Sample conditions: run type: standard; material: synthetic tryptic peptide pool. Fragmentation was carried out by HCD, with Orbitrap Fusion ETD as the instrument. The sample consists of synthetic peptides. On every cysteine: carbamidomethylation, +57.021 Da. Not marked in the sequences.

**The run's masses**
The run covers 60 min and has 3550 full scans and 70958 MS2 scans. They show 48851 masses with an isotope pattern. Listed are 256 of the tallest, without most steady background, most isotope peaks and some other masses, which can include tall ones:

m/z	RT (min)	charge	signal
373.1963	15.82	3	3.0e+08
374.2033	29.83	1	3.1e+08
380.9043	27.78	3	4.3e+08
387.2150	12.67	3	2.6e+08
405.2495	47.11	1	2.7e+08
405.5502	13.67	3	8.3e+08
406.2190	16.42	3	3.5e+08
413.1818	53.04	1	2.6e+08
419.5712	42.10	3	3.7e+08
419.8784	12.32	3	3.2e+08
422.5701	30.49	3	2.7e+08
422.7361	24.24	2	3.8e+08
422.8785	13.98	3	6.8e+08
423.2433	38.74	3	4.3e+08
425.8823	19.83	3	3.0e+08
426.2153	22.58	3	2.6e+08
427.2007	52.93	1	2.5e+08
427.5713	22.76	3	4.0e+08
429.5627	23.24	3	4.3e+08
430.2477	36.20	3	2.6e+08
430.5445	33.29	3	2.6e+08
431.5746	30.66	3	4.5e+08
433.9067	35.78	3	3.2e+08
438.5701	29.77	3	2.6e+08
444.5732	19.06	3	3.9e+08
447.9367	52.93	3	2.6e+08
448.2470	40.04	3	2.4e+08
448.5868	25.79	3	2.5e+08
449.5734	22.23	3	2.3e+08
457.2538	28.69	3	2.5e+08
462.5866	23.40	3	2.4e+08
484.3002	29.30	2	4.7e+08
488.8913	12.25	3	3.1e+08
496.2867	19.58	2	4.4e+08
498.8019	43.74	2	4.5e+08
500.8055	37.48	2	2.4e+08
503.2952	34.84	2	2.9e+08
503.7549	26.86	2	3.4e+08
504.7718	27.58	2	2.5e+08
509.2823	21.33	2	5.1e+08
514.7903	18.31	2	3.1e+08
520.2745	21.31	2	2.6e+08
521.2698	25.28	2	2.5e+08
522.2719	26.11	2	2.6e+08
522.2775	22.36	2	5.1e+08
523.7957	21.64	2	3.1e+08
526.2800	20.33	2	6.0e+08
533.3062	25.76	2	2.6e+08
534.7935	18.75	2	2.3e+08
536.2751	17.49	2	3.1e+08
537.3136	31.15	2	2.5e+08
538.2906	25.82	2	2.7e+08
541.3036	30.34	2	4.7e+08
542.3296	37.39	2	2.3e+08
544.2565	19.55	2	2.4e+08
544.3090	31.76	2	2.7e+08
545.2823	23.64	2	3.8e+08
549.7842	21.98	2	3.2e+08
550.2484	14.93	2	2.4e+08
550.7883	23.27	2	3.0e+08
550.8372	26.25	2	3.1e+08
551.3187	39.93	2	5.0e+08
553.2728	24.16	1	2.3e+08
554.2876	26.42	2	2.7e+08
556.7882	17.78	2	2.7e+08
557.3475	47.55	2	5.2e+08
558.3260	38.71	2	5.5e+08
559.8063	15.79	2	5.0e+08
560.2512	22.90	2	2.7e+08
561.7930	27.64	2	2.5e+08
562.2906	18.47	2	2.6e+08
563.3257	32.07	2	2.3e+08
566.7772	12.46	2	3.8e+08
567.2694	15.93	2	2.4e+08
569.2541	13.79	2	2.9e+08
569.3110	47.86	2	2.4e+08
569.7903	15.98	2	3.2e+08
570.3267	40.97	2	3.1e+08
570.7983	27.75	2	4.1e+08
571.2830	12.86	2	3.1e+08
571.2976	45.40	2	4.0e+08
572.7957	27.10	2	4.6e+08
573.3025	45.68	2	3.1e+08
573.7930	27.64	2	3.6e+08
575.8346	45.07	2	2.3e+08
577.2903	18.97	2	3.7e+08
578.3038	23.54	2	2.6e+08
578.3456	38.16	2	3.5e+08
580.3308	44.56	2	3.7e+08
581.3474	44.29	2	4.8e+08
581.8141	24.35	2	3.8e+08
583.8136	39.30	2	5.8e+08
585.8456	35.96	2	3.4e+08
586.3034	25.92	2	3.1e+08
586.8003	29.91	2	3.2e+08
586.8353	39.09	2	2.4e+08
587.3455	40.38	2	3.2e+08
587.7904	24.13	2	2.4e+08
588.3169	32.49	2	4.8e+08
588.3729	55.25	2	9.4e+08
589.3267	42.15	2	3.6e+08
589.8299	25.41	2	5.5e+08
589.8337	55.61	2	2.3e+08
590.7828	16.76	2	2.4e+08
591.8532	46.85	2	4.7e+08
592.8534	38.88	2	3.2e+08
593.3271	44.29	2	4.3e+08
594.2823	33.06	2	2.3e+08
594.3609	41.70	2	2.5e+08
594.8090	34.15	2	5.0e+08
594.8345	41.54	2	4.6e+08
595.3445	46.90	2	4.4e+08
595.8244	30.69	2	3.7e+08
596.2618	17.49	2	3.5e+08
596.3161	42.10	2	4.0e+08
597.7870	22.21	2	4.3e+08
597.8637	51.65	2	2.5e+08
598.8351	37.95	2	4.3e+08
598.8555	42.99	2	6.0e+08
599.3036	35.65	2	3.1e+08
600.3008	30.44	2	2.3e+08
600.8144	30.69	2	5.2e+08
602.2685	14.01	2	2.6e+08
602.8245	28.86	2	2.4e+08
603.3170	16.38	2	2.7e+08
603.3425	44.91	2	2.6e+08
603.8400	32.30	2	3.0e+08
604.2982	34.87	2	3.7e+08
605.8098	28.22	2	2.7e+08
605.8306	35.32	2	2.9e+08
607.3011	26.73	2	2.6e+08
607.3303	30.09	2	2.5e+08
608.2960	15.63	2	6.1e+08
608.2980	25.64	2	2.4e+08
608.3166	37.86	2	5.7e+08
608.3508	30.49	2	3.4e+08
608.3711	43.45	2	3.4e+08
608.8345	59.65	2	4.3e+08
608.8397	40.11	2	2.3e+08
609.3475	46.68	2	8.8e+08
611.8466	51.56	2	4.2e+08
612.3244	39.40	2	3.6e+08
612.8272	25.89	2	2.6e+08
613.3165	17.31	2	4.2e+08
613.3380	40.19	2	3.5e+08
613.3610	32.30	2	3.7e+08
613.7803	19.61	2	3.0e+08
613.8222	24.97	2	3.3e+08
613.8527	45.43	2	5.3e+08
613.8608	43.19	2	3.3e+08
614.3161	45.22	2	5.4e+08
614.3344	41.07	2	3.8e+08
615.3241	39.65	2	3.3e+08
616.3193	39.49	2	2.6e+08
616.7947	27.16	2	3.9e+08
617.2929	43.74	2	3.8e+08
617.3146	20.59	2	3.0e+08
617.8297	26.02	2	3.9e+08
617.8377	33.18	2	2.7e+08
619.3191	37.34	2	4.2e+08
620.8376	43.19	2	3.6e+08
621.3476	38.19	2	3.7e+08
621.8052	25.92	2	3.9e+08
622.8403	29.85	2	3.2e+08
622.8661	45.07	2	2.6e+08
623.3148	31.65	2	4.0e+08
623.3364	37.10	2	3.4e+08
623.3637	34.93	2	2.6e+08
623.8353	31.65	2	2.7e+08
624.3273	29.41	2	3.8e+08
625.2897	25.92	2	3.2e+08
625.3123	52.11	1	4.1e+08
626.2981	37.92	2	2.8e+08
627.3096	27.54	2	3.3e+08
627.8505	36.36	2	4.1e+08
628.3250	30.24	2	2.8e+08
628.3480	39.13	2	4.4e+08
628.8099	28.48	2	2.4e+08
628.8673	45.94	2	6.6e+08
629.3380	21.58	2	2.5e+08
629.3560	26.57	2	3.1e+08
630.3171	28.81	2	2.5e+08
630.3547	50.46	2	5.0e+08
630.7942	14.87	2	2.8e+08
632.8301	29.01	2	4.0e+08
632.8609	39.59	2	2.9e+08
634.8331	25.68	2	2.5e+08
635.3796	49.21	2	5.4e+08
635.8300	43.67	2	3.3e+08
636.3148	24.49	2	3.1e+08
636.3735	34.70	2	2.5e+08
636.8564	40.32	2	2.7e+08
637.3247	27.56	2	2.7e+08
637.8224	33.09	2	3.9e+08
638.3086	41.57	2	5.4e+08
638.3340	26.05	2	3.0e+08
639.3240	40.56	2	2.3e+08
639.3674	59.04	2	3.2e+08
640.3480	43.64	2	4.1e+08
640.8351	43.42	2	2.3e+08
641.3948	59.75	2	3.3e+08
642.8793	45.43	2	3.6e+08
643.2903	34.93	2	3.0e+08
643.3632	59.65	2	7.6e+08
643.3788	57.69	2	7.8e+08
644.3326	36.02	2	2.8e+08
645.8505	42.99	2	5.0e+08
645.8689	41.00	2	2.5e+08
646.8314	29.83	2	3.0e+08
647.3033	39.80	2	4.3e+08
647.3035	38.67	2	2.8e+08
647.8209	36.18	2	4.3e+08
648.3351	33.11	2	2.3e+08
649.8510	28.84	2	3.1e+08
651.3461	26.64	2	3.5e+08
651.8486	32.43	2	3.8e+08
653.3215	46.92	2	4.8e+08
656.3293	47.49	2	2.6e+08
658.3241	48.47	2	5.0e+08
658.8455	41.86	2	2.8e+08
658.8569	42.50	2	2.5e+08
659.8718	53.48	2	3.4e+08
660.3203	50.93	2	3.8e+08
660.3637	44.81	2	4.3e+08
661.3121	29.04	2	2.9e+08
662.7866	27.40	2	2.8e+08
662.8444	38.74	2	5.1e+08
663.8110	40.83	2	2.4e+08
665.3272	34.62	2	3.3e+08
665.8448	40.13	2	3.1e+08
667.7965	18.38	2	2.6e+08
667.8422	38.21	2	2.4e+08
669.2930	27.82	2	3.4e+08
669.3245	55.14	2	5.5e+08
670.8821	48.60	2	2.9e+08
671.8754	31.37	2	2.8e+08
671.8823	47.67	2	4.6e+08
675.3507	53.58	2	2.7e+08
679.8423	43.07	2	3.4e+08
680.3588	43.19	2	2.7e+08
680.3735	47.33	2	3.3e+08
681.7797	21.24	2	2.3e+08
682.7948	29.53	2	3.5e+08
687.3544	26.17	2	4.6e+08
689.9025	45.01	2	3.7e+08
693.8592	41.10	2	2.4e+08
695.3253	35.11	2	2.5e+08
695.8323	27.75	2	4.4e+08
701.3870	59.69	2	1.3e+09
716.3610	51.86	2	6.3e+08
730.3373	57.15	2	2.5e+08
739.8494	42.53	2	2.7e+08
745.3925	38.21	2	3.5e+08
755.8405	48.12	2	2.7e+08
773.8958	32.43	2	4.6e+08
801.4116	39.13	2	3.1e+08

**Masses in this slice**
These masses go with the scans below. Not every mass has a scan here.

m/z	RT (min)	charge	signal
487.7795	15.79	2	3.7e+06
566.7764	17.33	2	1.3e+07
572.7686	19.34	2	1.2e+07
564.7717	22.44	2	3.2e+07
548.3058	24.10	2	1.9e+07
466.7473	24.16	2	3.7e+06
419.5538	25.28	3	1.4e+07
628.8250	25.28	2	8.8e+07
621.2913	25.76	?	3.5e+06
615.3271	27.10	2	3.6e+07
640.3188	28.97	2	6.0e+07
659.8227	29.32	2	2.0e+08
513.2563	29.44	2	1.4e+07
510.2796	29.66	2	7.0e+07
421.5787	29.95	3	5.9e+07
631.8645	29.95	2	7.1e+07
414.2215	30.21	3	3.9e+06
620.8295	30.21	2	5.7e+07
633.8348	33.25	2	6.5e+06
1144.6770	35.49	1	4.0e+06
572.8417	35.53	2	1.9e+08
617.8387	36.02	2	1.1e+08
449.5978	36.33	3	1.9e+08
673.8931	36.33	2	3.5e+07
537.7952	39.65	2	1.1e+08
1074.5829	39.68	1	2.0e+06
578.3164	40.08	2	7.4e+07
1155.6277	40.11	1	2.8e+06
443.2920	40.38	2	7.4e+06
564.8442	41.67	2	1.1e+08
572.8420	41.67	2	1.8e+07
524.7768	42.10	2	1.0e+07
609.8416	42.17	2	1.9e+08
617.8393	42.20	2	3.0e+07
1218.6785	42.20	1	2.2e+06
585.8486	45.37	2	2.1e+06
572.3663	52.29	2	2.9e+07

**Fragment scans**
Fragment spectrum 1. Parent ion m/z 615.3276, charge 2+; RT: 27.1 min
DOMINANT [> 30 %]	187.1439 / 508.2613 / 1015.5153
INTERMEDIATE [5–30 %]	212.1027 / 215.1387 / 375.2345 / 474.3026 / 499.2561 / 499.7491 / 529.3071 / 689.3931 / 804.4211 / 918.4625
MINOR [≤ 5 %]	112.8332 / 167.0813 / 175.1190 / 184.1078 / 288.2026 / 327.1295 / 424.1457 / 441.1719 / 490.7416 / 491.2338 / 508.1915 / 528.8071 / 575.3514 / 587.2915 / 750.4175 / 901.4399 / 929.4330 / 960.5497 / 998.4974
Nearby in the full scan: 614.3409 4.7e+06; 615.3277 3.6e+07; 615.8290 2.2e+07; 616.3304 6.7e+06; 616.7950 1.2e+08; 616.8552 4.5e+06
Candidate: TIPNDNTVSLR (firm, 99%)
Fragment matches:
175.12 → y1
184.11 → internal PN-CO
187.14 → a2
212.10 → internal PN
215.14 → b2
288.20 → y2
327.13 → internal PND
375.23 → y3
441.17 → internal PNDN
474.30 → y4
499.26 → y9-H2O²⁺
499.75 → y9-NH3²⁺
508.26 → y9²⁺
575.35 → y5
689.39 → y6
804.42 → y7
901.44 → y8-NH3
918.46 → y8
998.50 → y9-NH3
1015.52 → y9

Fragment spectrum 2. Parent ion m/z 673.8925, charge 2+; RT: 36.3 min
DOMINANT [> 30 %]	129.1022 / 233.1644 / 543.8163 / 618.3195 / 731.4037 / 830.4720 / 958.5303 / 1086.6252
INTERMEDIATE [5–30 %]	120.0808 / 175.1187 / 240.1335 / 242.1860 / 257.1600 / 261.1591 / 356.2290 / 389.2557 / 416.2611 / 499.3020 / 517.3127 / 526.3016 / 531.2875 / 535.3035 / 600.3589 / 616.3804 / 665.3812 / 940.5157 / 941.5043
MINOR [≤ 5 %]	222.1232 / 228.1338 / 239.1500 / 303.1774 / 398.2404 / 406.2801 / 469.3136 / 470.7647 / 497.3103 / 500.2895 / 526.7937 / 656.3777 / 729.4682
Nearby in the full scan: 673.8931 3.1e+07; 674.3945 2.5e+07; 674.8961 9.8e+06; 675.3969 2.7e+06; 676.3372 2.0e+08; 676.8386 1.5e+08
Candidate: FIKQVLSDLQR (firm, 99%)
Fragment matches:
120.08 → imm(F)
175.12 → y1
228.13 → internal QV
233.16 → a2
242.19 → internal IK
257.16 → internal KQ
261.16 → b2
303.18 → y2
356.23 → b6-H2O²⁺
389.26 → b3
416.26 → y3
469.31 → internal IKQV
470.76 → y8-H2O²⁺
499.30 → b4-H2O
500.29 → b4-NH3
517.31 → b4
531.29 → y4
535.30 → y9-NH3²⁺
543.82 → y9²⁺
600.36 → y10²⁺
616.38 → b5
618.32 → y5
665.38 → parent-NH3²⁺
729.47 → b6
731.40 → y6
830.47 → y7
940.52 → y8-H2O
941.50 → y8-NH3
958.53 → y8
1086.63 → y9

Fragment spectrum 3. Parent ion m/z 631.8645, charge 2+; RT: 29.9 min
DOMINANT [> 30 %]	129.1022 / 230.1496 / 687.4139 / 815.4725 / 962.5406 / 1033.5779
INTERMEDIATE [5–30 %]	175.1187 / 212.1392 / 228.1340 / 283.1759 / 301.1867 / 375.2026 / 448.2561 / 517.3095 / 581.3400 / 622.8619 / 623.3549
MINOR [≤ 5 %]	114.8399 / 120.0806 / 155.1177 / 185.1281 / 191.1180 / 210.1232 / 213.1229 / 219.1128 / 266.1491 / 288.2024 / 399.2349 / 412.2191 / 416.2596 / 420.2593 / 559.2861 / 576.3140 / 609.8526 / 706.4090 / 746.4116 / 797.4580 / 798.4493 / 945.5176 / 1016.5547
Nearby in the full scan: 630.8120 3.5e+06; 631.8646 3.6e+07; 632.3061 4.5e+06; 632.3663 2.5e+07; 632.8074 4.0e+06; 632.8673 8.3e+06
Candidate: TKAFQGLTQLR (firm, 99%)
Fragment matches:
120.08 → imm(F)
175.12 → y1
191.12 → internal AF-CO
212.14 → b2-H2O
213.12 → b2-NH3
219.11 → internal AF
230.15 → b2
283.18 → b3-H2O
288.20 → y2
301.19 → b3
399.23 → y3-NH3
416.26 → y3
420.26 → a4
448.26 → b4
517.31 → y4
559.29 → b5-NH3
576.31 → b5
581.34 → y10²⁺
622.86 → parent-H2O²⁺
623.35 → parent-NH3²⁺
687.41 → y6
746.41 → b7
797.46 → y7-H2O
798.45 → y7-NH3
815.47 → y7
945.52 → y8-NH3
962.54 → y8
1016.55 → y9-NH3
1033.58 → y9

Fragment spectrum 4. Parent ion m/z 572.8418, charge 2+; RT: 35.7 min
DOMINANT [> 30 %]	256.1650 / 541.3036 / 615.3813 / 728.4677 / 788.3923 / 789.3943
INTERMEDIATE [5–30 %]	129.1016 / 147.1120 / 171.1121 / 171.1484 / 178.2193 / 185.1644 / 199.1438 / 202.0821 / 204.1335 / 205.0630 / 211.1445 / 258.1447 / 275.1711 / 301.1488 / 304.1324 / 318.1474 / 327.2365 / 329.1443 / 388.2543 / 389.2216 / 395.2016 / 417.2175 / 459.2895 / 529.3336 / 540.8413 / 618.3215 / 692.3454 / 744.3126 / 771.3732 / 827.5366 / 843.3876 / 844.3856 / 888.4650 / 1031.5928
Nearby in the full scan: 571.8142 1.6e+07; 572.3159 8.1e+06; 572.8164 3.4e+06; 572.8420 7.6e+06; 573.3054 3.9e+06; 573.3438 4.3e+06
Candidate: IGM(+15.99)VLGVAIQK (firm, 99%)
Fragment matches:
129.10 → y1-H2O
147.11 → y1
171.11 → b2
258.14 → y2-NH3
275.17 → y2
304.13 → internal GM(+15.99)V
318.15 → b3
388.25 → y3
389.22 → a4
417.22 → b4
459.29 → y4
540.84 → parent-CH4SO²⁺
615.38 → y6
728.47 → y7
827.54 → y8
1031.59 → y10

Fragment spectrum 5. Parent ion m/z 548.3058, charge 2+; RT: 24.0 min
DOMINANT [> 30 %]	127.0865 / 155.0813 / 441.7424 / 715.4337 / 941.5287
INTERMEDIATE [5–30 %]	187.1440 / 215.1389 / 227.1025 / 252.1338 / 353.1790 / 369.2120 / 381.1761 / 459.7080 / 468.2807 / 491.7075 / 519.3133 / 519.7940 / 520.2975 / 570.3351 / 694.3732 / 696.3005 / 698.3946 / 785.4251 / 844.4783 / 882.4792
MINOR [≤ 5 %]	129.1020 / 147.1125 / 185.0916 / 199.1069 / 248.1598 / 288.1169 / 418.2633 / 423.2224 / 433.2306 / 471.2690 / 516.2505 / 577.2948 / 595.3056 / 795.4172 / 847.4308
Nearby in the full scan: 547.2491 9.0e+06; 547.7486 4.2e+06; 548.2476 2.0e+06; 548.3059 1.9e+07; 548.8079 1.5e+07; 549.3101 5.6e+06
Candidate: GPPEPVTAVTK (firm, 99%)
Fragment matches:
127.09 → a2
129.10 → y1-H2O
147.11 → y1
155.08 → b2
199.11 → internal PE-CO
227.10 → internal PE
248.16 → y2
252.13 → b3
353.18 → a4
369.21 → internal PVTA
381.18 → b4
418.26 → y4
423.22 → internal PEPV
468.28 → internal PVTAV
471.27 → y9²⁺
519.31 → y5
519.79 → y10²⁺
520.30 → y10²⁺ M+1
577.29 → b6
595.31 → internal PEPVTA
715.43 → y7
844.48 → y8
941.53 → y9

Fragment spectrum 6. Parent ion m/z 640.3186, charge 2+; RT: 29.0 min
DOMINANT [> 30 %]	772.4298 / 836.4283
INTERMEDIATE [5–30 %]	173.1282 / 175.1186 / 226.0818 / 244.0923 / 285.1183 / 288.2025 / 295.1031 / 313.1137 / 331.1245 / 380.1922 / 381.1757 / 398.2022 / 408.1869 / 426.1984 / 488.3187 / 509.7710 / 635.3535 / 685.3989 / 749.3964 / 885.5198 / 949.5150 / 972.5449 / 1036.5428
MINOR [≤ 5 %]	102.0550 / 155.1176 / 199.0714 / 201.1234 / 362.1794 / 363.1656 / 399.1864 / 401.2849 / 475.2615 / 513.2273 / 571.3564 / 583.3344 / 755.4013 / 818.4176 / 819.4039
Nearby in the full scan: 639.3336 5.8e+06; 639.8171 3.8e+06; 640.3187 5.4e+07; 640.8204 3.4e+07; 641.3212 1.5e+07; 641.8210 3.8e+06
Candidate: ENSISNM(+15.99)SLLR (firm, 99%)
Fragment matches:
102.06 → a1
173.13 → internal SI-CO
175.12 → y1
201.12 → internal SI
226.08 → b2-H2O
244.09 → b2
288.20 → y2
313.11 → b3-H2O
331.12 → b3
401.28 → y3
426.20 → b4-H2O
475.26 → y8²⁺
488.32 → y4
509.77 → y9-H2O²⁺
513.23 → b5-H2O
571.36 → y5-CH4SO
635.35 → y5
685.40 → y6-CH4SO
749.40 → y6
772.43 → y7-CH4SO
818.42 → y7-H2O
819.40 → y7-NH3
836.43 → y7
885.52 → y8-CH4SO
949.52 → y8
972.54 → y9-CH4SO
1036.54 → y9

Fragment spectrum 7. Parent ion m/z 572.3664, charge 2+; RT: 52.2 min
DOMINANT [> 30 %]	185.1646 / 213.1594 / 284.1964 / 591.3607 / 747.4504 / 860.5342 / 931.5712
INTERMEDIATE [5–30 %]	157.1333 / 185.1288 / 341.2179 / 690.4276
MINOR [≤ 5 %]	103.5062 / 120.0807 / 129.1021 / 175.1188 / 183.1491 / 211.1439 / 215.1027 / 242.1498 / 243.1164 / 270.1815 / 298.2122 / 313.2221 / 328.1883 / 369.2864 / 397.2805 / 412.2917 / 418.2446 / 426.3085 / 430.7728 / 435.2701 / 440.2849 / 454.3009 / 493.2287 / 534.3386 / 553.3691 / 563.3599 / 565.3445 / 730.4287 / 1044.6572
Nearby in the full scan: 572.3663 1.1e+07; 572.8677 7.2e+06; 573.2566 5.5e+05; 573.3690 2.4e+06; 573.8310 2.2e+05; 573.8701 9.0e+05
Candidate: VIALGVGVFLR (firm, 99%)
Fragment matches:
120.08 → imm(F)
157.13 → internal IA-CO
175.12 → y1
185.13 → internal IA
185.16 → a2
213.16 → b2
242.15 → internal ALG
270.18 → internal LGV
284.20 → b3
298.21 → internal IAL
341.22 → internal ALGV
369.29 → a4
397.28 → b4
418.24 → y3-NH3
426.31 → a5
430.77 → y8²⁺
435.27 → y3
454.30 → b5
534.34 → y4
553.37 → b6
563.36 → parent-H2O²⁺
591.36 → y5
690.43 → y6
730.43 → y7-NH3
747.45 → y7
860.53 → y8
931.57 → y9
1044.66 → y10

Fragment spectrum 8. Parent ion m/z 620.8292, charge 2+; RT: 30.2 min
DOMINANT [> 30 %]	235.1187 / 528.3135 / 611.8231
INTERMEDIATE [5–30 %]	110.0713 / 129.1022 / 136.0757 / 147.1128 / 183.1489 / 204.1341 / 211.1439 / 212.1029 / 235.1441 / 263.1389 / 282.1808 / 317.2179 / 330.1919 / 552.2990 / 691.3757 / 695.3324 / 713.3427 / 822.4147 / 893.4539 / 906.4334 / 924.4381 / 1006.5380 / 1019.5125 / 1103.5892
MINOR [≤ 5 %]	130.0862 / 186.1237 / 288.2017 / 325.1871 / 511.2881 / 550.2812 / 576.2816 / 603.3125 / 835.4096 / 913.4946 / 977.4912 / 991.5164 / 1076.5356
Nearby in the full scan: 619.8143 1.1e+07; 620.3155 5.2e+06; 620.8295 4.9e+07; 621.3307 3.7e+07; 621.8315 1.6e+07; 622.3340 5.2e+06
Candidate: HPLAMYPNLGK (firm, 99%)
Fragment matches:
110.07 → imm(H)
129.10 → y1-H2O
130.09 → y1-NH3
136.08 → imm(Y)
147.11 → y1
183.15 → internal PL-CO
186.12 → y2-H2O
204.13 → y2
211.14 → internal PL
212.10 → internal PN
235.12 → b2
282.18 → internal PLA
317.22 → y3
325.19 → internal PNL
330.19 → b3-H2O
511.29 → y5-NH3
528.31 → y5
550.28 → b5
552.30 → y10²⁺
576.28 → internal PLAMY
611.82 → parent-H2O²⁺
691.38 → y6
695.33 → b6-H2O
713.34 → b6
822.41 → y7
893.45 → y8
906.43 → b8-H2O
924.44 → b8
1006.54 → y9
1019.51 → b9-H2O
1076.54 → b10-H2O
1103.59 → y10

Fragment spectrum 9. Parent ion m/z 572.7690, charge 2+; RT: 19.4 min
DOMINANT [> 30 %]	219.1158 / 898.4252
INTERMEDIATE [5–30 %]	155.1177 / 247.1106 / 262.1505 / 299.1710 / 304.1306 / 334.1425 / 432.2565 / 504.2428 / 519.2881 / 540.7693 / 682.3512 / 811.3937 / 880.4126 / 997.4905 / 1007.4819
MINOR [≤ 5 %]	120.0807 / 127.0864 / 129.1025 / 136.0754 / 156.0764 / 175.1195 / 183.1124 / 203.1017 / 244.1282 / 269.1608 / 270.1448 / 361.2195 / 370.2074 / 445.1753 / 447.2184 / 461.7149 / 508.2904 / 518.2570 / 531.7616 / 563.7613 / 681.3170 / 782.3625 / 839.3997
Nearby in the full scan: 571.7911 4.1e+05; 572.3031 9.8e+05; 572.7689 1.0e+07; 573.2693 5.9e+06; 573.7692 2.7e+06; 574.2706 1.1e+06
Candidate: M(+15.99)VSEYSAVSR (firm, 99%)
Fragment matches:
136.08 → imm(Y)
175.12 → y1
183.11 → b2-CH4SO
219.12 → a2
247.11 → b2
262.15 → y2
270.14 → b3-CH4SO
334.14 → b3
361.22 → y3
432.26 → y4
445.18 → b4-H2O
519.29 → y5
540.77 → parent-CH4SO²⁺
563.76 → parent-H2O²⁺
682.35 → y6
811.39 → y7
880.41 → y8-H2O
898.43 → y8
997.49 → y9

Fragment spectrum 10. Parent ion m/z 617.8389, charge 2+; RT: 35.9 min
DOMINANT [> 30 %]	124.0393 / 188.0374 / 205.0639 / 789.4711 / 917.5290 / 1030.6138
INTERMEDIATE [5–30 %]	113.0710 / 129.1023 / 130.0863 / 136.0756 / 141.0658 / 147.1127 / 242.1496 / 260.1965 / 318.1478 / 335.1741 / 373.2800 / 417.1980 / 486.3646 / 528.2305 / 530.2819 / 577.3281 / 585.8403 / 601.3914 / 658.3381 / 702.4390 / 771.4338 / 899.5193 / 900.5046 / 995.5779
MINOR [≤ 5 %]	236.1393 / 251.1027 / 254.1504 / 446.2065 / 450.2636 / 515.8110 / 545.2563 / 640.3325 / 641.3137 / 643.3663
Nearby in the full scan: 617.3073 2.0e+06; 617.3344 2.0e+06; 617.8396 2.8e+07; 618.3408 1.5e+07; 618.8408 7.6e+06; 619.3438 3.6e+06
Candidate: GM(+15.99)LQSTDLILK (firm, 99%)
Fragment matches:
129.10 → y1-H2O
130.09 → y1-NH3
141.07 → b2-CH4SO
147.11 → y1
205.06 → b2
242.15 → internal LQ
254.15 → b3-CH4SO
260.20 → y2
318.15 → b3
373.28 → y3
417.20 → internal STDL
446.21 → b4
450.26 → y8-H2O²⁺
486.36 → y4
515.81 → y9²⁺
585.84 → parent-CH4SO²⁺
601.39 → y5
702.44 → y6
789.47 → y7
899.52 → y8-H2O
900.50 → y8-NH3
917.53 → y8
1030.61 → y9

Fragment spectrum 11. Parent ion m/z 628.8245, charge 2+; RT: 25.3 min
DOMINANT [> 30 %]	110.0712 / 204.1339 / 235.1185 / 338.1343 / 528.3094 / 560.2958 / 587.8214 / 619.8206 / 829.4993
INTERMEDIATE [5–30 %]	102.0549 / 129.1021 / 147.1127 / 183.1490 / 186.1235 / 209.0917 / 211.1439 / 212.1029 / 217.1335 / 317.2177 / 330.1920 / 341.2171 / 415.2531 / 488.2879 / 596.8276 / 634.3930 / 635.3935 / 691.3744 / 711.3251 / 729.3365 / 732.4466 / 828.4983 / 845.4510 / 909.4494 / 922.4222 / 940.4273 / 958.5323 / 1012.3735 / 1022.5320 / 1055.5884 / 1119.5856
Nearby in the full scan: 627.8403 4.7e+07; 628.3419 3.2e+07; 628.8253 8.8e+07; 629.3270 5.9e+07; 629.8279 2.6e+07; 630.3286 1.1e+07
Relative to scan 8, the neutral mass is about 15.99 Da heavier. The peaks in common include scan 8's b2, y1, y2, y3, y5 and y6. Moved by the same mass: that scan's b6 to 729.34, b8 to 940.43, y8 to 909.45, y9 to 1022.53, y10 to 1119.59.
Candidate: HPLAM(+15.99)YPNLGK (firm, 99%)
Fragment matches:
110.07 → imm(H)
129.10 → y1-H2O
147.11 → y1
183.15 → internal PL-CO
186.12 → y2-H2O
204.13 → y2
211.14 → internal PL
212.10 → internal PN
235.12 → b2
317.22 → y3
330.19 → b3-H2O
528.31 → y5
560.30 → y10²⁺
596.83 → parent-CH4SO²⁺
619.82 → parent-H2O²⁺
691.37 → y6
711.33 → b6-H2O
729.34 → b6
845.45 → y8-CH4SO
909.45 → y8
922.42 → b8-H2O
940.43 → b8
958.53 → y9-CH4SO
1022.53 → y9
1055.59 → y10-CH4SO
1119.59 → y10

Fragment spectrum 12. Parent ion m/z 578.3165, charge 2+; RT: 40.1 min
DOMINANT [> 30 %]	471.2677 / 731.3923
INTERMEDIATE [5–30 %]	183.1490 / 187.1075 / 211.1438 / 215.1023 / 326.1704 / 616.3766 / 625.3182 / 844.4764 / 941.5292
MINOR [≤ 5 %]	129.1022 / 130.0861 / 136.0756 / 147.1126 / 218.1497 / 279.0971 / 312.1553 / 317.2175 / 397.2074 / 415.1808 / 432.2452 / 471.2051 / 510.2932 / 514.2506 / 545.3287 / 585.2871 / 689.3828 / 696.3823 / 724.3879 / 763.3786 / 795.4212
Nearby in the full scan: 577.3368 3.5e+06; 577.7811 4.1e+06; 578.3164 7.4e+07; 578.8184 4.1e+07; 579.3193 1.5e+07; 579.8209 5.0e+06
Candidate: VDPIDALDVAK (firm, 99%)
Fragment matches:
129.10 → y1-H2O
130.09 → y1-NH3
147.11 → y1
183.15 → internal PI-CO
187.11 → a2
211.14 → internal PI
215.10 → b2
218.15 → y2
312.16 → b3
317.22 → y3
326.17 → internal DPI
397.21 → internal PIDA
415.18 → internal DALD
432.25 → y4
471.27 → y9²⁺
510.29 → internal PIDAL
545.33 → y5
625.32 → internal PIDALD
696.38 → a7
724.39 → b7
731.39 → y7
844.48 → y8
941.53 → y9

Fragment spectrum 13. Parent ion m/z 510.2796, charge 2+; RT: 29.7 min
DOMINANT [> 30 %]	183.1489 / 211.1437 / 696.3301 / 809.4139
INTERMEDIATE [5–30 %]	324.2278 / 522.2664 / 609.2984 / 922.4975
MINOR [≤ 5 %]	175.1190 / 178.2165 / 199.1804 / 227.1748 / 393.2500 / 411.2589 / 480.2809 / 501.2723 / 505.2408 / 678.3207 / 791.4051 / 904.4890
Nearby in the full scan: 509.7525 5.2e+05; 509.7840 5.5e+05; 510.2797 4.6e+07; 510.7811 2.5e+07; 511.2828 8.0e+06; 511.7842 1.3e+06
Candidate: PLLSSPYSR (firm, 99%)
Fragment matches:
175.12 → y1
183.15 → a2
199.18 → internal LL-CO
211.14 → b2
227.17 → internal LL
324.23 → b3
393.25 → b4-H2O
411.26 → b4
480.28 → b5-H2O
501.27 → parent-H2O²⁺
505.24 → y4-NH3
522.27 → y4
609.30 → y5
678.32 → y6-H2O
696.33 → y6
791.41 → y7-H2O
809.41 → y7
904.49 → y8-H2O
922.50 → y8

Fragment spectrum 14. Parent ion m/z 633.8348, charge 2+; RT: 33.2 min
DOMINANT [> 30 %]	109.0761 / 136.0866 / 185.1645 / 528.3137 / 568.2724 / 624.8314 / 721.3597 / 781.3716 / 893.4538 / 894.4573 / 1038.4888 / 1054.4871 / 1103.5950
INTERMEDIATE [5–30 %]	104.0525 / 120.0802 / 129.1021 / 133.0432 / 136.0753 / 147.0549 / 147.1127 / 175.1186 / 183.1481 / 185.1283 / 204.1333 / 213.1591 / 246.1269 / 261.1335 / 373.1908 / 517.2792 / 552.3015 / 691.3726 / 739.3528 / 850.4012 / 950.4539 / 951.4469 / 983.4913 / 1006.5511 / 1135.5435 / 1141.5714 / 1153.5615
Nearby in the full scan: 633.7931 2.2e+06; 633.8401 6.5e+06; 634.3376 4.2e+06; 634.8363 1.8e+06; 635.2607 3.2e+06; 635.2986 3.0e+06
Compared with scan 8, this peptide measures about 26.01 Da heavier. The peaks in common include that scan's y1, y2, y5, y6, y8, y9, y10 and y10²⁺. Moved by the same mass: that scan's b2 to 261.13, b6 to 739.35, b8 to 950.45.
Candidate: (+26.02)-HPLAMYPNLGK (fair, 65%); alternatively anything else (speculative, 35%)
Fragment matches:
104.05 → imm(M)
129.10 → y1-H2O
136.08 → imm(Y)
136.09 → a1
147.11 → y1
204.13 → y2
261.13 → b2
528.31 → y5
552.30 → y10²⁺
624.83 → parent-H2O²⁺
691.37 → y6
721.36 → b6-H2O
739.35 → b6
893.45 → y8
950.45 → b8
1006.55 → y9
1103.60 → y10

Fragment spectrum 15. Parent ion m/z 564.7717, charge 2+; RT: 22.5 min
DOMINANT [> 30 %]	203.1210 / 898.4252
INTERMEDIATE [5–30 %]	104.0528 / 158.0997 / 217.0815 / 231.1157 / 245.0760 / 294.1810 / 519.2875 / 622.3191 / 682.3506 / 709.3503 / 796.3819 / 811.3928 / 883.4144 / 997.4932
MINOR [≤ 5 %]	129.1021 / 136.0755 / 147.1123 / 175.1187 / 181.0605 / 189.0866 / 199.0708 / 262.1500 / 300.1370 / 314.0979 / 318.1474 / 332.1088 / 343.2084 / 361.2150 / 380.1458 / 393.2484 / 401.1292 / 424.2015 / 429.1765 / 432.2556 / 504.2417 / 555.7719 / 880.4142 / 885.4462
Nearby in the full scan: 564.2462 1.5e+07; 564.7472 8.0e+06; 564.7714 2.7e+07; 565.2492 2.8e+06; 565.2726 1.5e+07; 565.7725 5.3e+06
Compared with scan 9, this peptide measures about 15.99 Da lighter. Recurring here: scan 9's y2, y3, y4, y5, y6, y7, y8 and y9. Moved by the same mass: scan 9's b2 to 231.12, b3 to 318.15.
Candidate: MVSEYSAVSR (firm, 99%)
Fragment matches:
104.05 → imm(M)
136.08 → imm(Y)
175.12 → y1
189.09 → internal SE-CO
199.07 → internal SE-H2O
203.12 → a2
217.08 → internal SE
231.12 → b2
262.15 → y2
300.14 → b3-H2O
318.15 → b3
343.21 → y3-H2O
361.22 → y3
380.15 → internal SEY
429.18 → b4-H2O
432.26 → y4
519.29 → y5
682.35 → y6
811.39 → y7
880.41 → y8-H2O
898.43 → y8
997.49 → y9

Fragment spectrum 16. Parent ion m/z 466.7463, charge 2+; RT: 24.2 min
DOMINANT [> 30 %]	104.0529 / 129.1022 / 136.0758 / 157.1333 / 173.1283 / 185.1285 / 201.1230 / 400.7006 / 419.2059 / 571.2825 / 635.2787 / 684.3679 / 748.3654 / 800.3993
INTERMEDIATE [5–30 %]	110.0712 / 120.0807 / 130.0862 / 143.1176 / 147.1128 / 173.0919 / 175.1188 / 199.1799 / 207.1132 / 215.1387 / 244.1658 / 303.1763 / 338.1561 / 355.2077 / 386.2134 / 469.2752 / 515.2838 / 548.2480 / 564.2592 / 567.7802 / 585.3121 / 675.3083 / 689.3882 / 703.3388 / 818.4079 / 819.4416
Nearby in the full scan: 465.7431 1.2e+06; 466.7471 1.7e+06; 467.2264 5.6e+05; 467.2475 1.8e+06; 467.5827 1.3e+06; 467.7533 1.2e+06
Candidate: unidentified

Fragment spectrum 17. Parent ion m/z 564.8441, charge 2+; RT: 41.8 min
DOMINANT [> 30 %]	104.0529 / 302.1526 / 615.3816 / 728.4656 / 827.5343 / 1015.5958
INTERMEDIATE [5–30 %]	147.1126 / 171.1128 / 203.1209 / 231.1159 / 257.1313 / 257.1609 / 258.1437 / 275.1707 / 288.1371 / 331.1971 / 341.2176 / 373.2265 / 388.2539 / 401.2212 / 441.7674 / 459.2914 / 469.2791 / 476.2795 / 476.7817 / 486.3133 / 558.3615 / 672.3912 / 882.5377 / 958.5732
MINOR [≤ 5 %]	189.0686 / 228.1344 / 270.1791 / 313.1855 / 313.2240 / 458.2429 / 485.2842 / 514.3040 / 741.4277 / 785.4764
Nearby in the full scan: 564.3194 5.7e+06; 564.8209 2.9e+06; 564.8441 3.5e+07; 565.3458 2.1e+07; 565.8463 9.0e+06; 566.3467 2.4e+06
Against scan 4, the neutral mass is about 16.00 Da lighter. The peaks in common include scan 4's b2, y1, y2, y3, y4, y6, y7 and y8. Moved by the same mass: scan 4's b3 to 302.15, b4 to 401.22, y10 to 1015.60.
Candidate: IGMVLGVAIQK (firm, 99%)
Fragment matches:
104.05 → imm(M)
147.11 → y1
171.11 → b2
189.07 → internal GM
203.12 → internal MV-CO
228.13 → internal GVA
231.12 → internal MV
257.16 → y2-H2O
258.14 → y2-NH3
270.18 → internal VLG
275.17 → y2
288.14 → internal GMV
302.15 → b3
313.19 → internal AIQ
341.22 → internal LGVA
373.23 → a4
388.25 → y3
401.22 → b4
459.29 → y4
486.31 → a5
514.30 → b5
558.36 → y5
615.38 → y6
728.47 → y7
741.43 → b8
827.53 → y8
958.57 → y9
1015.60 → y10

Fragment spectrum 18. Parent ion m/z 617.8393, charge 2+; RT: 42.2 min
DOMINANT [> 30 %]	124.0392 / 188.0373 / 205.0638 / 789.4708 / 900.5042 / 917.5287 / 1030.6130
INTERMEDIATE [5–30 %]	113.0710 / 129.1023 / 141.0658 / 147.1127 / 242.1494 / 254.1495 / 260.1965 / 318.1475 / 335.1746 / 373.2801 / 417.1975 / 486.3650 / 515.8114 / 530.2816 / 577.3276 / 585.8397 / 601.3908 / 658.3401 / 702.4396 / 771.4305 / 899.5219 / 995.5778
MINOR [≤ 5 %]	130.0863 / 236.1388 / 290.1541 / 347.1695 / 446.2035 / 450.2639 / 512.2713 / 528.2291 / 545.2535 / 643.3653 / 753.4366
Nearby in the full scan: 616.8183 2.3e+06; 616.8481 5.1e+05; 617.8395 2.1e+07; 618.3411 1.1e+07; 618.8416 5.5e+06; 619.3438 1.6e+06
The same precursor as scan 10, but 6 min later. Recurring here: scan 10's y3, y4, y5, y6, y7, y8, y9 and y9²⁺.
Candidate: GM(+15.99)LQSTDLILK (firm, 99%)
Fragment matches:
129.10 → y1-H2O
130.09 → y1-NH3
141.07 → b2-CH4SO
147.11 → y1
205.06 → b2
242.15 → internal LQ
254.15 → b3-CH4SO
260.20 → y2
290.15 → a3
318.15 → b3
373.28 → y3
417.20 → internal STDL
446.20 → b4
450.26 → y8-H2O²⁺
486.37 → y4
515.81 → y9²⁺
585.84 → parent-CH4SO²⁺
601.39 → y5
702.44 → y6
789.47 → y7
899.52 → y8-H2O
900.50 → y8-NH3
917.53 → y8
1030.61 → y9

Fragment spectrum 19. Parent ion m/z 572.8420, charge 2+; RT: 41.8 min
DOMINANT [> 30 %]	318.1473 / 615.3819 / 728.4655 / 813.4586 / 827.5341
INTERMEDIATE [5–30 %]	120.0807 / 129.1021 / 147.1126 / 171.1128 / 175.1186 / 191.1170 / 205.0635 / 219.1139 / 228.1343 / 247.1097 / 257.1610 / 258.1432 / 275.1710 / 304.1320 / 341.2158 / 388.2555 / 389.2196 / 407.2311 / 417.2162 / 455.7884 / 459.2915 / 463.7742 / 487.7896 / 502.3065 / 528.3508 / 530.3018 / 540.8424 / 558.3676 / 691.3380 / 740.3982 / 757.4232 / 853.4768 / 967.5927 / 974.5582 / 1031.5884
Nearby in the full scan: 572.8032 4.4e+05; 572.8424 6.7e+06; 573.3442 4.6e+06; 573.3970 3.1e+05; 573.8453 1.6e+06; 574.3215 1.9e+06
The same precursor as scan 4, but 6 min later. Recurring here: that scan's y1, y2, y3, y4, y6, y7, y8 and y10.
Candidate: IGM(+15.99)VLGVAIQK (firm, 99%)
Fragment matches:
129.10 → y1-H2O
147.11 → y1
171.11 → b2
205.06 → internal GM(+15.99)
219.11 → internal M(+15.99)V-CO
228.13 → internal GVA
247.11 → internal M(+15.99)V
257.16 → y2-H2O
258.14 → y2-NH3
275.17 → y2
304.13 → internal GM(+15.99)V
318.15 → b3
341.22 → internal LGVA
388.26 → y3
389.22 → a4
417.22 → b4
455.79 → y9-CH4SO²⁺
459.29 → y4
487.79 → y9²⁺
502.31 → a5
530.30 → b5
540.84 → parent-CH4SO²⁺
615.38 → y6
728.47 → y7
757.42 → b8
827.53 → y8
967.59 → y10-CH4SO
1031.59 → y10

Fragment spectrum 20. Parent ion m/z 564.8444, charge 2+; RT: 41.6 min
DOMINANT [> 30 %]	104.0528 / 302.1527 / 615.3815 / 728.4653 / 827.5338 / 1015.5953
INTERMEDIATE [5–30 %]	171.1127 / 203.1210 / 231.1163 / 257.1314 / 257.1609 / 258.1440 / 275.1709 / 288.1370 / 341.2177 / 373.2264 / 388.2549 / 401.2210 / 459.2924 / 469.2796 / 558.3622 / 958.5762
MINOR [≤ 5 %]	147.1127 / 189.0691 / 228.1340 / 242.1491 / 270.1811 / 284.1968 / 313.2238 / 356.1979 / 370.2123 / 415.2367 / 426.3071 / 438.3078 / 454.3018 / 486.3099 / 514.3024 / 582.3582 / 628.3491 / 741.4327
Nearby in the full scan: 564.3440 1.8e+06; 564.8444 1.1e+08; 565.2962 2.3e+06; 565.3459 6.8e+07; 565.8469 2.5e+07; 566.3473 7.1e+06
Same precursor as scan 17 and at about the same time. Recurring here: that scan's y3, y4, y5, y6, y7, y8, y9 and y10.
Candidate: IGMVLGVAIQK (firm, 99%)
Fragment matches:
104.05 → imm(M)
147.11 → y1
171.11 → b2
189.07 → internal GM
203.12 → internal MV-CO
228.13 → internal GVA
231.12 → internal MV
242.15 → internal IQ
257.16 → y2-H2O
258.14 → y2-NH3
270.18 → internal VLG
275.17 → y2
284.20 → internal VAI
288.14 → internal GMV
302.15 → b3
341.22 → internal LGVA
373.23 → a4
388.25 → y3
401.22 → b4
459.29 → y4
486.31 → a5
514.30 → b5
558.36 → y5
615.38 → y6
728.47 → y7
741.43 → b8
827.53 → y8
958.58 → y9
1015.60 → y10

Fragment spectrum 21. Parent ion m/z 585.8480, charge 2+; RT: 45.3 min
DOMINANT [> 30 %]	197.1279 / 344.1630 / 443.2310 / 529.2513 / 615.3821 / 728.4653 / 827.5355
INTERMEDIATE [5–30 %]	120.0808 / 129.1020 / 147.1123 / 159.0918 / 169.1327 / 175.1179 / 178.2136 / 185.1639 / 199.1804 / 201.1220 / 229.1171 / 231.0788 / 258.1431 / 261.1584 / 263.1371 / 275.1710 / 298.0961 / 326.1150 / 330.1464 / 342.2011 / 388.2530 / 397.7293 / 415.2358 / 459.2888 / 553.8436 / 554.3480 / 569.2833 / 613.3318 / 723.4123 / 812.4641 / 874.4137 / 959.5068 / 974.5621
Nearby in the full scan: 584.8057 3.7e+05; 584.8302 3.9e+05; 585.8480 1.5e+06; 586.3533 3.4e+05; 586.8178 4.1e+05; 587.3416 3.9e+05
Compared with scan 19, this peptide measures about 26.01 Da heavier. The peaks in common include scan 19's y1, y2, y3, y4, y6, y7 and y8. Shifted by that mass: scan 19's b2 to 197.13, b3 to 344.16, b4 to 443.23.
Candidate: (+26.02)-IGM(+15.99)VLGVAIQK (good, 90%)
Fragment matches:
129.10 → y1-H2O
147.11 → y1
169.13 → a2
197.13 → b2
258.14 → y2-NH3
275.17 → y2
344.16 → b3
388.25 → y3
415.24 → a4
443.23 → b4
459.29 → y4
553.84 → parent-CH4SO²⁺
554.35 → parent-CH4SO²⁺ M+1
613.33 → b6
615.38 → y6
728.47 → y7
827.54 → y8
974.56 → y9

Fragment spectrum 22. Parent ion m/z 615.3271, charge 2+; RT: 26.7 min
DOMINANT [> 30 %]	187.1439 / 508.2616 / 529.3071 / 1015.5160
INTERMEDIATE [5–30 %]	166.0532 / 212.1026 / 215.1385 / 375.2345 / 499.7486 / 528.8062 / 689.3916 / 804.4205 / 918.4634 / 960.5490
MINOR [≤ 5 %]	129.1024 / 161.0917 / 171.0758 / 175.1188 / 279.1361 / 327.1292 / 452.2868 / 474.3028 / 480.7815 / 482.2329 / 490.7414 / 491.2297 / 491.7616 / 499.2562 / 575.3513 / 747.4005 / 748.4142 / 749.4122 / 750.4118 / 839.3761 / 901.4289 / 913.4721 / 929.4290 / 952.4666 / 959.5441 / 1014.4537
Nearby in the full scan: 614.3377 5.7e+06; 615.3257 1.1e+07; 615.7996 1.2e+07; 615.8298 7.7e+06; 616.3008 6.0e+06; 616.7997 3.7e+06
Same precursor as scan 1 and at about the same time. The peaks in common include scan 1's y3, y4, y5, y6, y7, y8, y9 and y9²⁺.
Candidate: TIPNDNTVSLR (firm, 99%)
Fragment matches:
175.12 → y1
187.14 → a2
212.10 → internal PN
215.14 → b2
327.13 → internal PND
375.23 → y3
474.30 → y4
499.26 → y9-H2O²⁺
499.75 → y9-NH3²⁺
508.26 → y9²⁺
575.35 → y5
689.39 → y6
804.42 → y7
901.43 → y8-NH3
918.46 → y8
1015.52 → y9

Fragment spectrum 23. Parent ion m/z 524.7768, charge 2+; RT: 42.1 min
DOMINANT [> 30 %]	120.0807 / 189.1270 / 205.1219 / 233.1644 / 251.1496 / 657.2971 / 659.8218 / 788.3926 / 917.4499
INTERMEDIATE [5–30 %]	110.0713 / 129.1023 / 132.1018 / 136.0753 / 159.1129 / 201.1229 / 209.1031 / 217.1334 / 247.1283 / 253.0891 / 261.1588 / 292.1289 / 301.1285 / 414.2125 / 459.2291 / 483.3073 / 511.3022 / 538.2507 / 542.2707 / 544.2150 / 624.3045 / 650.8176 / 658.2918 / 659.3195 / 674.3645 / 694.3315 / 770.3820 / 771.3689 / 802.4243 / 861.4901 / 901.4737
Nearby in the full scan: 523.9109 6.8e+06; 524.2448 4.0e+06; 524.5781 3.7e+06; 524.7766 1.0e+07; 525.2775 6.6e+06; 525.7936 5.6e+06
Candidate: FILHYQDL (firm, 99%)
Fragment matches:
110.07 → imm(H)
120.08 → imm(F)
132.10 → y1
136.08 → imm(Y)
233.16 → a2
247.13 → y2
251.15 → internal LH
261.16 → b2
292.13 → internal YQ
301.13 → internal HY
414.21 → internal LHY
459.23 → b7²⁺
483.31 → a4
511.30 → b4
538.25 → y4
542.27 → internal LHYQ
544.22 → internal HYQD
657.30 → y5-H2O
658.29 → y5-H2O M+1
674.36 → b5
770.38 → y6-H2O
771.37 → y6-NH3
788.39 → y6
802.42 → b6
901.47 → y7
917.45 → b7

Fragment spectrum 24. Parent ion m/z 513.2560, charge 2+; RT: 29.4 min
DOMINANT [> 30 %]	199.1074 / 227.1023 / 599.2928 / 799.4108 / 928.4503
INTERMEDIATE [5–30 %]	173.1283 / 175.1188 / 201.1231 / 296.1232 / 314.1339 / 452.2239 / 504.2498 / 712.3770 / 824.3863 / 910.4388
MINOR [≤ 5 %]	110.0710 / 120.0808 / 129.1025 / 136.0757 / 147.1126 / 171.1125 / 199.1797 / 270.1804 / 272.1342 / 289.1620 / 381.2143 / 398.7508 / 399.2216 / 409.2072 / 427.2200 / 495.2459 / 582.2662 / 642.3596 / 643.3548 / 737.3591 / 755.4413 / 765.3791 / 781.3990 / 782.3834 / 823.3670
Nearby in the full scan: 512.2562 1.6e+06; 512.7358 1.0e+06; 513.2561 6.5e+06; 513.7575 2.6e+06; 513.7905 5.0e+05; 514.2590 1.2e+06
Candidate: PESIFYNR (firm, 99%)
Fragment matches:
120.08 → imm(F)
136.08 → imm(Y)
173.13 → internal SI-CO
175.12 → y1
199.11 → a2
201.12 → internal SI
227.10 → b2
272.13 → y2-NH3
289.16 → y2
296.12 → b3-H2O
314.13 → b3
399.22 → a4
409.21 → b4-H2O
427.22 → b4
452.22 → y3
504.25 → parent-H2O²⁺
582.27 → y4-NH3
599.29 → y4
712.38 → y5
781.40 → y6-H2O
782.38 → y6-NH3
799.41 → y6
910.44 → y7-H2O
928.45 → y7

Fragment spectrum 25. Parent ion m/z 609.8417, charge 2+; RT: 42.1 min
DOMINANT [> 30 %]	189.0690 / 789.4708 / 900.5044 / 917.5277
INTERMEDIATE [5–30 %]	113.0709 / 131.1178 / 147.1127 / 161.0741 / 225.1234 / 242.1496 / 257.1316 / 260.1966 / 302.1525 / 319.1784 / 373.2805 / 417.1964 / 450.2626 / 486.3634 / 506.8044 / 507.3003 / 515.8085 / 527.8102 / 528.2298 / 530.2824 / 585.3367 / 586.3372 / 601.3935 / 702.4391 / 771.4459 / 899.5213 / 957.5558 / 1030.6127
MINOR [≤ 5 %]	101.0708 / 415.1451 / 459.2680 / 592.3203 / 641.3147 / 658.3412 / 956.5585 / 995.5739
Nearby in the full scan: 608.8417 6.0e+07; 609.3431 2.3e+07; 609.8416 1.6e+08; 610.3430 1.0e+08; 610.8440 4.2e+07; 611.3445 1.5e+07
Compared with scan 10, the neutral mass is about 15.99 Da lighter. Recurring here: scan 10's y3, y4, y5, y6, y7, y8, y9 and y9²⁺. Moved by the same mass: scan 10's b2 to 189.07, b3 to 302.15.
Candidate: GMLQSTDLILK (firm, 99%)
Fragment matches:
101.07 → imm(Q)
147.11 → y1
161.07 → a2
189.07 → b2
242.15 → internal LQ
260.20 → y2
302.15 → b3
373.28 → y3
417.20 → internal STDL
450.26 → y8-H2O²⁺
459.27 → y8²⁺
486.36 → y4
506.80 → y9-H2O²⁺
507.30 → y9-NH3²⁺
515.81 → y9²⁺
601.39 → y5
702.44 → y6
789.47 → y7
899.52 → y8-H2O
900.50 → y8-NH3
917.53 → y8
1030.61 → y9

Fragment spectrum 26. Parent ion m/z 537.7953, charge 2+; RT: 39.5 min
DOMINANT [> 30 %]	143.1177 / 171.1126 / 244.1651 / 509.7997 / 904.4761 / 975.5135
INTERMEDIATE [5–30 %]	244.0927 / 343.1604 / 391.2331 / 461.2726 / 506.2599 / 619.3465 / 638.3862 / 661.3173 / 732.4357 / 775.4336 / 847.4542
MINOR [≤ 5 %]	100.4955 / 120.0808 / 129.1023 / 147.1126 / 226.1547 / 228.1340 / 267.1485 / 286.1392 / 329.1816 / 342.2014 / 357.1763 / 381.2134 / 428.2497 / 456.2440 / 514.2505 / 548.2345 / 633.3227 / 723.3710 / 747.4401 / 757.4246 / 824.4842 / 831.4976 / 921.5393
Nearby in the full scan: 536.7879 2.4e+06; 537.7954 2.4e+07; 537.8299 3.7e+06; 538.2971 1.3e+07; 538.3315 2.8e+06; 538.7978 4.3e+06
Candidate: VAGDIIDFPK (firm, 99%)
Fragment matches:
120.08 → imm(F)
129.10 → y1-H2O
143.12 → a2
147.11 → y1
171.11 → b2
226.15 → y2-H2O
228.13 → b3
244.09 → internal AGD
244.17 → y2
286.14 → internal GDI
342.20 → internal DII
343.16 → b4
357.18 → internal AGDI
391.23 → y3
428.25 → a5
456.24 → b5
506.26 → y4
619.35 → y5
847.45 → y7
904.48 → y8
975.51 → y9

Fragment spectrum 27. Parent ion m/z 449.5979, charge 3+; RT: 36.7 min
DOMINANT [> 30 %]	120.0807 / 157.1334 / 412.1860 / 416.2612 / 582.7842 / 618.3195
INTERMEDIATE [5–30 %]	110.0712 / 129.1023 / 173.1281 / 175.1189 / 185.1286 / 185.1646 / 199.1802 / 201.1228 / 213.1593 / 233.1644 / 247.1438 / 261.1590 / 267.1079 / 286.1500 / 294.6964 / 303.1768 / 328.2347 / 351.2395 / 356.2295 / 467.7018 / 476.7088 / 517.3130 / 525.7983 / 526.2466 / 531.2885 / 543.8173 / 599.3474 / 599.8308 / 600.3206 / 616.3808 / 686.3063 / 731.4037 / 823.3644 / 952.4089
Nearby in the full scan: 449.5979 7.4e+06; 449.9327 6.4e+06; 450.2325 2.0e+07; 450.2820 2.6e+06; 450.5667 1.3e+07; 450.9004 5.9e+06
The same neutral mass as scan 2, in a different charge state and at about the same time. Shared peaks include that scan's b5, y1, y2, y3, y4, y5, y6 and y9²⁺.
Candidate: FIKQVLSDLQR (firm, 99%)
Fragment matches:
120.08 → imm(F)
173.13 → internal LS-CO
175.12 → y1
185.16 → internal VL-CO
201.12 → internal LS
213.16 → internal VL
233.16 → a2
261.16 → b2
286.15 → y2-NH3
303.18 → y2
356.23 → b6-H2O²⁺
416.26 → y3
517.31 → b4
531.29 → y4
543.82 → y9²⁺
616.38 → b5
618.32 → y5
731.40 → y6

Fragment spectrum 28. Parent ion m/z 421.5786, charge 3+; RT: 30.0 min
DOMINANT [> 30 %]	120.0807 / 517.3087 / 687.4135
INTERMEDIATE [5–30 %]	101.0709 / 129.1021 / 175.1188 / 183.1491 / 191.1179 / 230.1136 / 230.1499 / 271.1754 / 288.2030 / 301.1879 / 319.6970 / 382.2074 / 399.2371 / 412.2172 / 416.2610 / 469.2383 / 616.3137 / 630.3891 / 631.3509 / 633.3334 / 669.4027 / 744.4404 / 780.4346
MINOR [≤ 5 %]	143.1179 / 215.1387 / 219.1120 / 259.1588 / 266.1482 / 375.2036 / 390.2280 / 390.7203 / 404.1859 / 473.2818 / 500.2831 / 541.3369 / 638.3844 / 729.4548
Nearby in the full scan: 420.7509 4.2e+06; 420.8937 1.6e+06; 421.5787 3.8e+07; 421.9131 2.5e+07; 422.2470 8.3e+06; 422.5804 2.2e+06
Same neutral mass as scan 3, at another charge and at about the same time. Shared peaks include scan 3's b2, b3, y1, y2, y3, y4 and y6.
Candidate: TKAFQGLTQLR (firm, 98%)
Fragment matches:
101.07 → imm(Q)
120.08 → imm(F)
175.12 → y1
191.12 → internal AF-CO
215.14 → internal LT
219.11 → internal AF
230.11 → internal TQ
230.15 → b2
259.16 → y4²⁺
271.18 → y2-NH3
288.20 → y2
301.19 → b3
399.24 → y3-NH3
404.19 → internal AFQG
416.26 → y3
500.28 → y4-NH3
517.31 → y4
616.31 → b6-NH3
630.39 → y5
633.33 → b6
669.40 → y6-H2O
687.41 → y6

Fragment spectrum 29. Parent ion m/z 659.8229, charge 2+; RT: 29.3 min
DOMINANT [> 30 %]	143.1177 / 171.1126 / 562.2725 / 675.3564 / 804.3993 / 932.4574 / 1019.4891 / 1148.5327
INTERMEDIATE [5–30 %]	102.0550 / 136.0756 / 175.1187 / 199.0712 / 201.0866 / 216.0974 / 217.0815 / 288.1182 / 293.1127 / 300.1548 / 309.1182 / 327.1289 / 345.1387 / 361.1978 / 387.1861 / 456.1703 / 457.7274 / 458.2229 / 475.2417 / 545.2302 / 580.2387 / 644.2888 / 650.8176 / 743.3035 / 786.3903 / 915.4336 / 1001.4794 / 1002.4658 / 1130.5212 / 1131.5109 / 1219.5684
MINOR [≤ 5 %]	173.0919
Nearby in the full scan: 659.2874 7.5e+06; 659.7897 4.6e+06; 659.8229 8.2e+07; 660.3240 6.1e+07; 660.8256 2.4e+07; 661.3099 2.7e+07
Candidate: VAESQELSNWR (firm, 99%)
Fragment matches:
102.06 → imm(E)
143.12 → a2
171.11 → b2
173.09 → internal AE-CO
175.12 → y1
199.07 → internal ES-H2O
201.09 → internal AE
216.10 → internal SQ
217.08 → internal ES
288.12 → internal AES
300.15 → b3
327.13 → internal ESQ-H2O
345.14 → internal ESQ
361.20 → y2
387.19 → b4
457.73 → y7-H2O²⁺
458.22 → internal SQEL
475.24 → y3
562.27 → y4
644.29 → b6
650.82 → parent-H2O²⁺
675.36 → y5
786.39 → y6-H2O
804.40 → y6
915.43 → y7-NH3
932.46 → y7
1001.48 → y8-H2O
1002.47 → y8-NH3
1019.49 → y8
1130.52 → y9-H2O
1131.51 → y9-NH3
1148.53 → y9
1219.57 → y10

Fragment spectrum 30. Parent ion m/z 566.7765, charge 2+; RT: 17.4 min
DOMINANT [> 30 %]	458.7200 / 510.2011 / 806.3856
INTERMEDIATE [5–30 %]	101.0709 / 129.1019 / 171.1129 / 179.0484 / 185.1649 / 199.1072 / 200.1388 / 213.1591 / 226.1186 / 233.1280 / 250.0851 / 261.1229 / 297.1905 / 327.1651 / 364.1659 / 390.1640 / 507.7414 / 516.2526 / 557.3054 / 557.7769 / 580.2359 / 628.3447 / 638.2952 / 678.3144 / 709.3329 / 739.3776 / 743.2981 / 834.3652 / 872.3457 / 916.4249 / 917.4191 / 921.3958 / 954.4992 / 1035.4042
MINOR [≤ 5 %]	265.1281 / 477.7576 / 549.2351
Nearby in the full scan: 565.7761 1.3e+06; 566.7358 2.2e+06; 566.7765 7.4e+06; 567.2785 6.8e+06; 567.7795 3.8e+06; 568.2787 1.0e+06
Candidate: TPQPAKPYAC (firm, 99%)
Fragment matches:
101.07 → imm(Q)
171.11 → a2
179.05 → y1
199.11 → b2
200.14 → internal AK
226.12 → internal PQ
233.13 → internal PY-CO
250.09 → y2
261.12 → internal PY
297.19 → internal PAK
327.17 → b3
477.76 → b9²⁺
507.74 → y9-NH3²⁺
510.20 → y4
516.25 → y9²⁺
557.31 → internal PAKPY
628.34 → internal PAKPYA
638.30 → y5
709.33 → y6
806.39 → y7
917.42 → y8-NH3
954.50 → b9

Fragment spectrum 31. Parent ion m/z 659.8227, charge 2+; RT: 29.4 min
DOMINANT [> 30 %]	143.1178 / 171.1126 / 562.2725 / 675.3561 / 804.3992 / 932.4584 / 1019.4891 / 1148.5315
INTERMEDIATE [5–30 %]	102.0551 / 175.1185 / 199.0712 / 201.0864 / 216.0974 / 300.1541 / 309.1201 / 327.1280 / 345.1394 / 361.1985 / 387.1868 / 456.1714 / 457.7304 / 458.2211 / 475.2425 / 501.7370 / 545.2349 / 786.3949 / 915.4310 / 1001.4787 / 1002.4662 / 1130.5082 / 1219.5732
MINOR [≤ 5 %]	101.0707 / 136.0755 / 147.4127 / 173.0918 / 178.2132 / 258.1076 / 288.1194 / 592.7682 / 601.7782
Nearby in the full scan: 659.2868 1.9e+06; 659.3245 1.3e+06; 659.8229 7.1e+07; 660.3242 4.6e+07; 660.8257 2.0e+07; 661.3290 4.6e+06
Same precursor as scan 29 and at about the same time. Shared peaks include scan 29's y3, y4, y5, y6, y7, y8, y9 and y10.
Candidate: VAESQELSNWR (firm, 99%)
Fragment matches:
101.07 → imm(Q)
102.06 → imm(E)
143.12 → a2
171.11 → b2
173.09 → internal AE-CO
175.12 → y1
201.09 → internal AE
216.10 → internal SQ
258.11 → internal QE
288.12 → internal AES
300.15 → b3
327.13 → internal ESQ-H2O
345.14 → internal ESQ
361.20 → y2
387.19 → b4
457.73 → y7-H2O²⁺
458.22 → internal SQEL
475.24 → y3
501.74 → y8-NH3²⁺
562.27 → y4
601.78 → y10-NH3²⁺
675.36 → y5
786.39 → y6-H2O
804.40 → y6
915.43 → y7-NH3
932.46 → y7
1001.48 → y8-H2O
1002.47 → y8-NH3
1019.49 → y8
1148.53 → y9
1219.57 → y10

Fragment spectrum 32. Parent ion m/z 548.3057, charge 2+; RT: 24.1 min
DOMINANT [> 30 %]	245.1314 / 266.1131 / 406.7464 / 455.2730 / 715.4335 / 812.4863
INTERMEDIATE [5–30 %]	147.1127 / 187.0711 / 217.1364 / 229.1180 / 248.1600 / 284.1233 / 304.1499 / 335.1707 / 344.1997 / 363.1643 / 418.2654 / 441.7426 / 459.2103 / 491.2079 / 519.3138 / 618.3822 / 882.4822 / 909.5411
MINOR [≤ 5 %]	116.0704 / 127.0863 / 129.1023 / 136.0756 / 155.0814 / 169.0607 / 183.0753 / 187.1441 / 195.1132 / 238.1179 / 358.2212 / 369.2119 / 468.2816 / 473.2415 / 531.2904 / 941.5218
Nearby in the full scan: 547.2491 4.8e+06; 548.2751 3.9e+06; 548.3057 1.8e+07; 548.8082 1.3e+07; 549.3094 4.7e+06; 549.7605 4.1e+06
Candidate: GPEPPVTAVTK (fair, 65%); alternatively GPPEPVTAVTK (speculative, 10%); alternatively anything else (speculative, 25%)
These differ by one swap of neighbours.
Fragment matches, assuming the first:
127.09 → a2
129.10 → y1-H2O
147.11 → y1
155.08 → b2
195.11 → internal PP
248.16 → y2
266.11 → b3-H2O
284.12 → b3
358.22 → y7²⁺
363.16 → b4-H2O
369.21 → internal PVTA
406.75 → y8²⁺
418.27 → y4
468.28 → internal PVTAV
519.31 → y5
618.38 → y6
715.43 → y7
812.49 → y8
941.52 → y9

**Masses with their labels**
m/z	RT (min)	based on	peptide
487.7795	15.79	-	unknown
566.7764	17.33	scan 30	TPQPAKPYAC
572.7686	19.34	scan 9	M(+15.99)VSEYSAVSR
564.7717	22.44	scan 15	MVSEYSAVSR
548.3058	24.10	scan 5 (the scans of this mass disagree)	GPPEPVTAVTK
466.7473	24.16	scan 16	unknown
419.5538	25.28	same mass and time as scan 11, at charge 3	HPLAM(+15.99)YPNLGK
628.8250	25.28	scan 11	HPLAM(+15.99)YPNLGK
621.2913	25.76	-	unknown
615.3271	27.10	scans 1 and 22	TIPNDNTVSLR
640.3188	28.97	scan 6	ENSISNM(+15.99)SLLR
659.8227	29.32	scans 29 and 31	VAESQELSNWR
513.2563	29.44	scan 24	PESIFYNR
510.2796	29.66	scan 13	PLLSSPYSR
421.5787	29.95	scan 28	TKAFQGLTQLR
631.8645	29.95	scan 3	TKAFQGLTQLR
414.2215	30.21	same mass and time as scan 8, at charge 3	HPLAMYPNLGK
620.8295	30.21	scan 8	HPLAMYPNLGK
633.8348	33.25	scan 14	(+26.02)-HPLAMYPNLGK (uncertain)
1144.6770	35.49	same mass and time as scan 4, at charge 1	IGM(+15.99)VLGVAIQK
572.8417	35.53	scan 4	IGM(+15.99)VLGVAIQK
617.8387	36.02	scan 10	GM(+15.99)LQSTDLILK
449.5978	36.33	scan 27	FIKQVLSDLQR
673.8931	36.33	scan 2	FIKQVLSDLQR
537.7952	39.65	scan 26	VAGDIIDFPK
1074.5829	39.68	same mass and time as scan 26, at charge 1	VAGDIIDFPK
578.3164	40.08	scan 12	VDPIDALDVAK
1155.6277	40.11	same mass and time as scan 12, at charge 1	VDPIDALDVAK
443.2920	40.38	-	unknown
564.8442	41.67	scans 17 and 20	IGMVLGVAIQK
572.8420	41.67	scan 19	IGM(+15.99)VLGVAIQK
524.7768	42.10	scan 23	FILHYQDL
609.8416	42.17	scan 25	GMLQSTDLILK
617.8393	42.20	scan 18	GM(+15.99)LQSTDLILK
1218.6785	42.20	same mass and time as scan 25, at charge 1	GMLQSTDLILK
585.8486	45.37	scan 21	(+26.02)-IGM(+15.99)VLGVAIQK
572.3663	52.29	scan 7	VIALGVGVFLR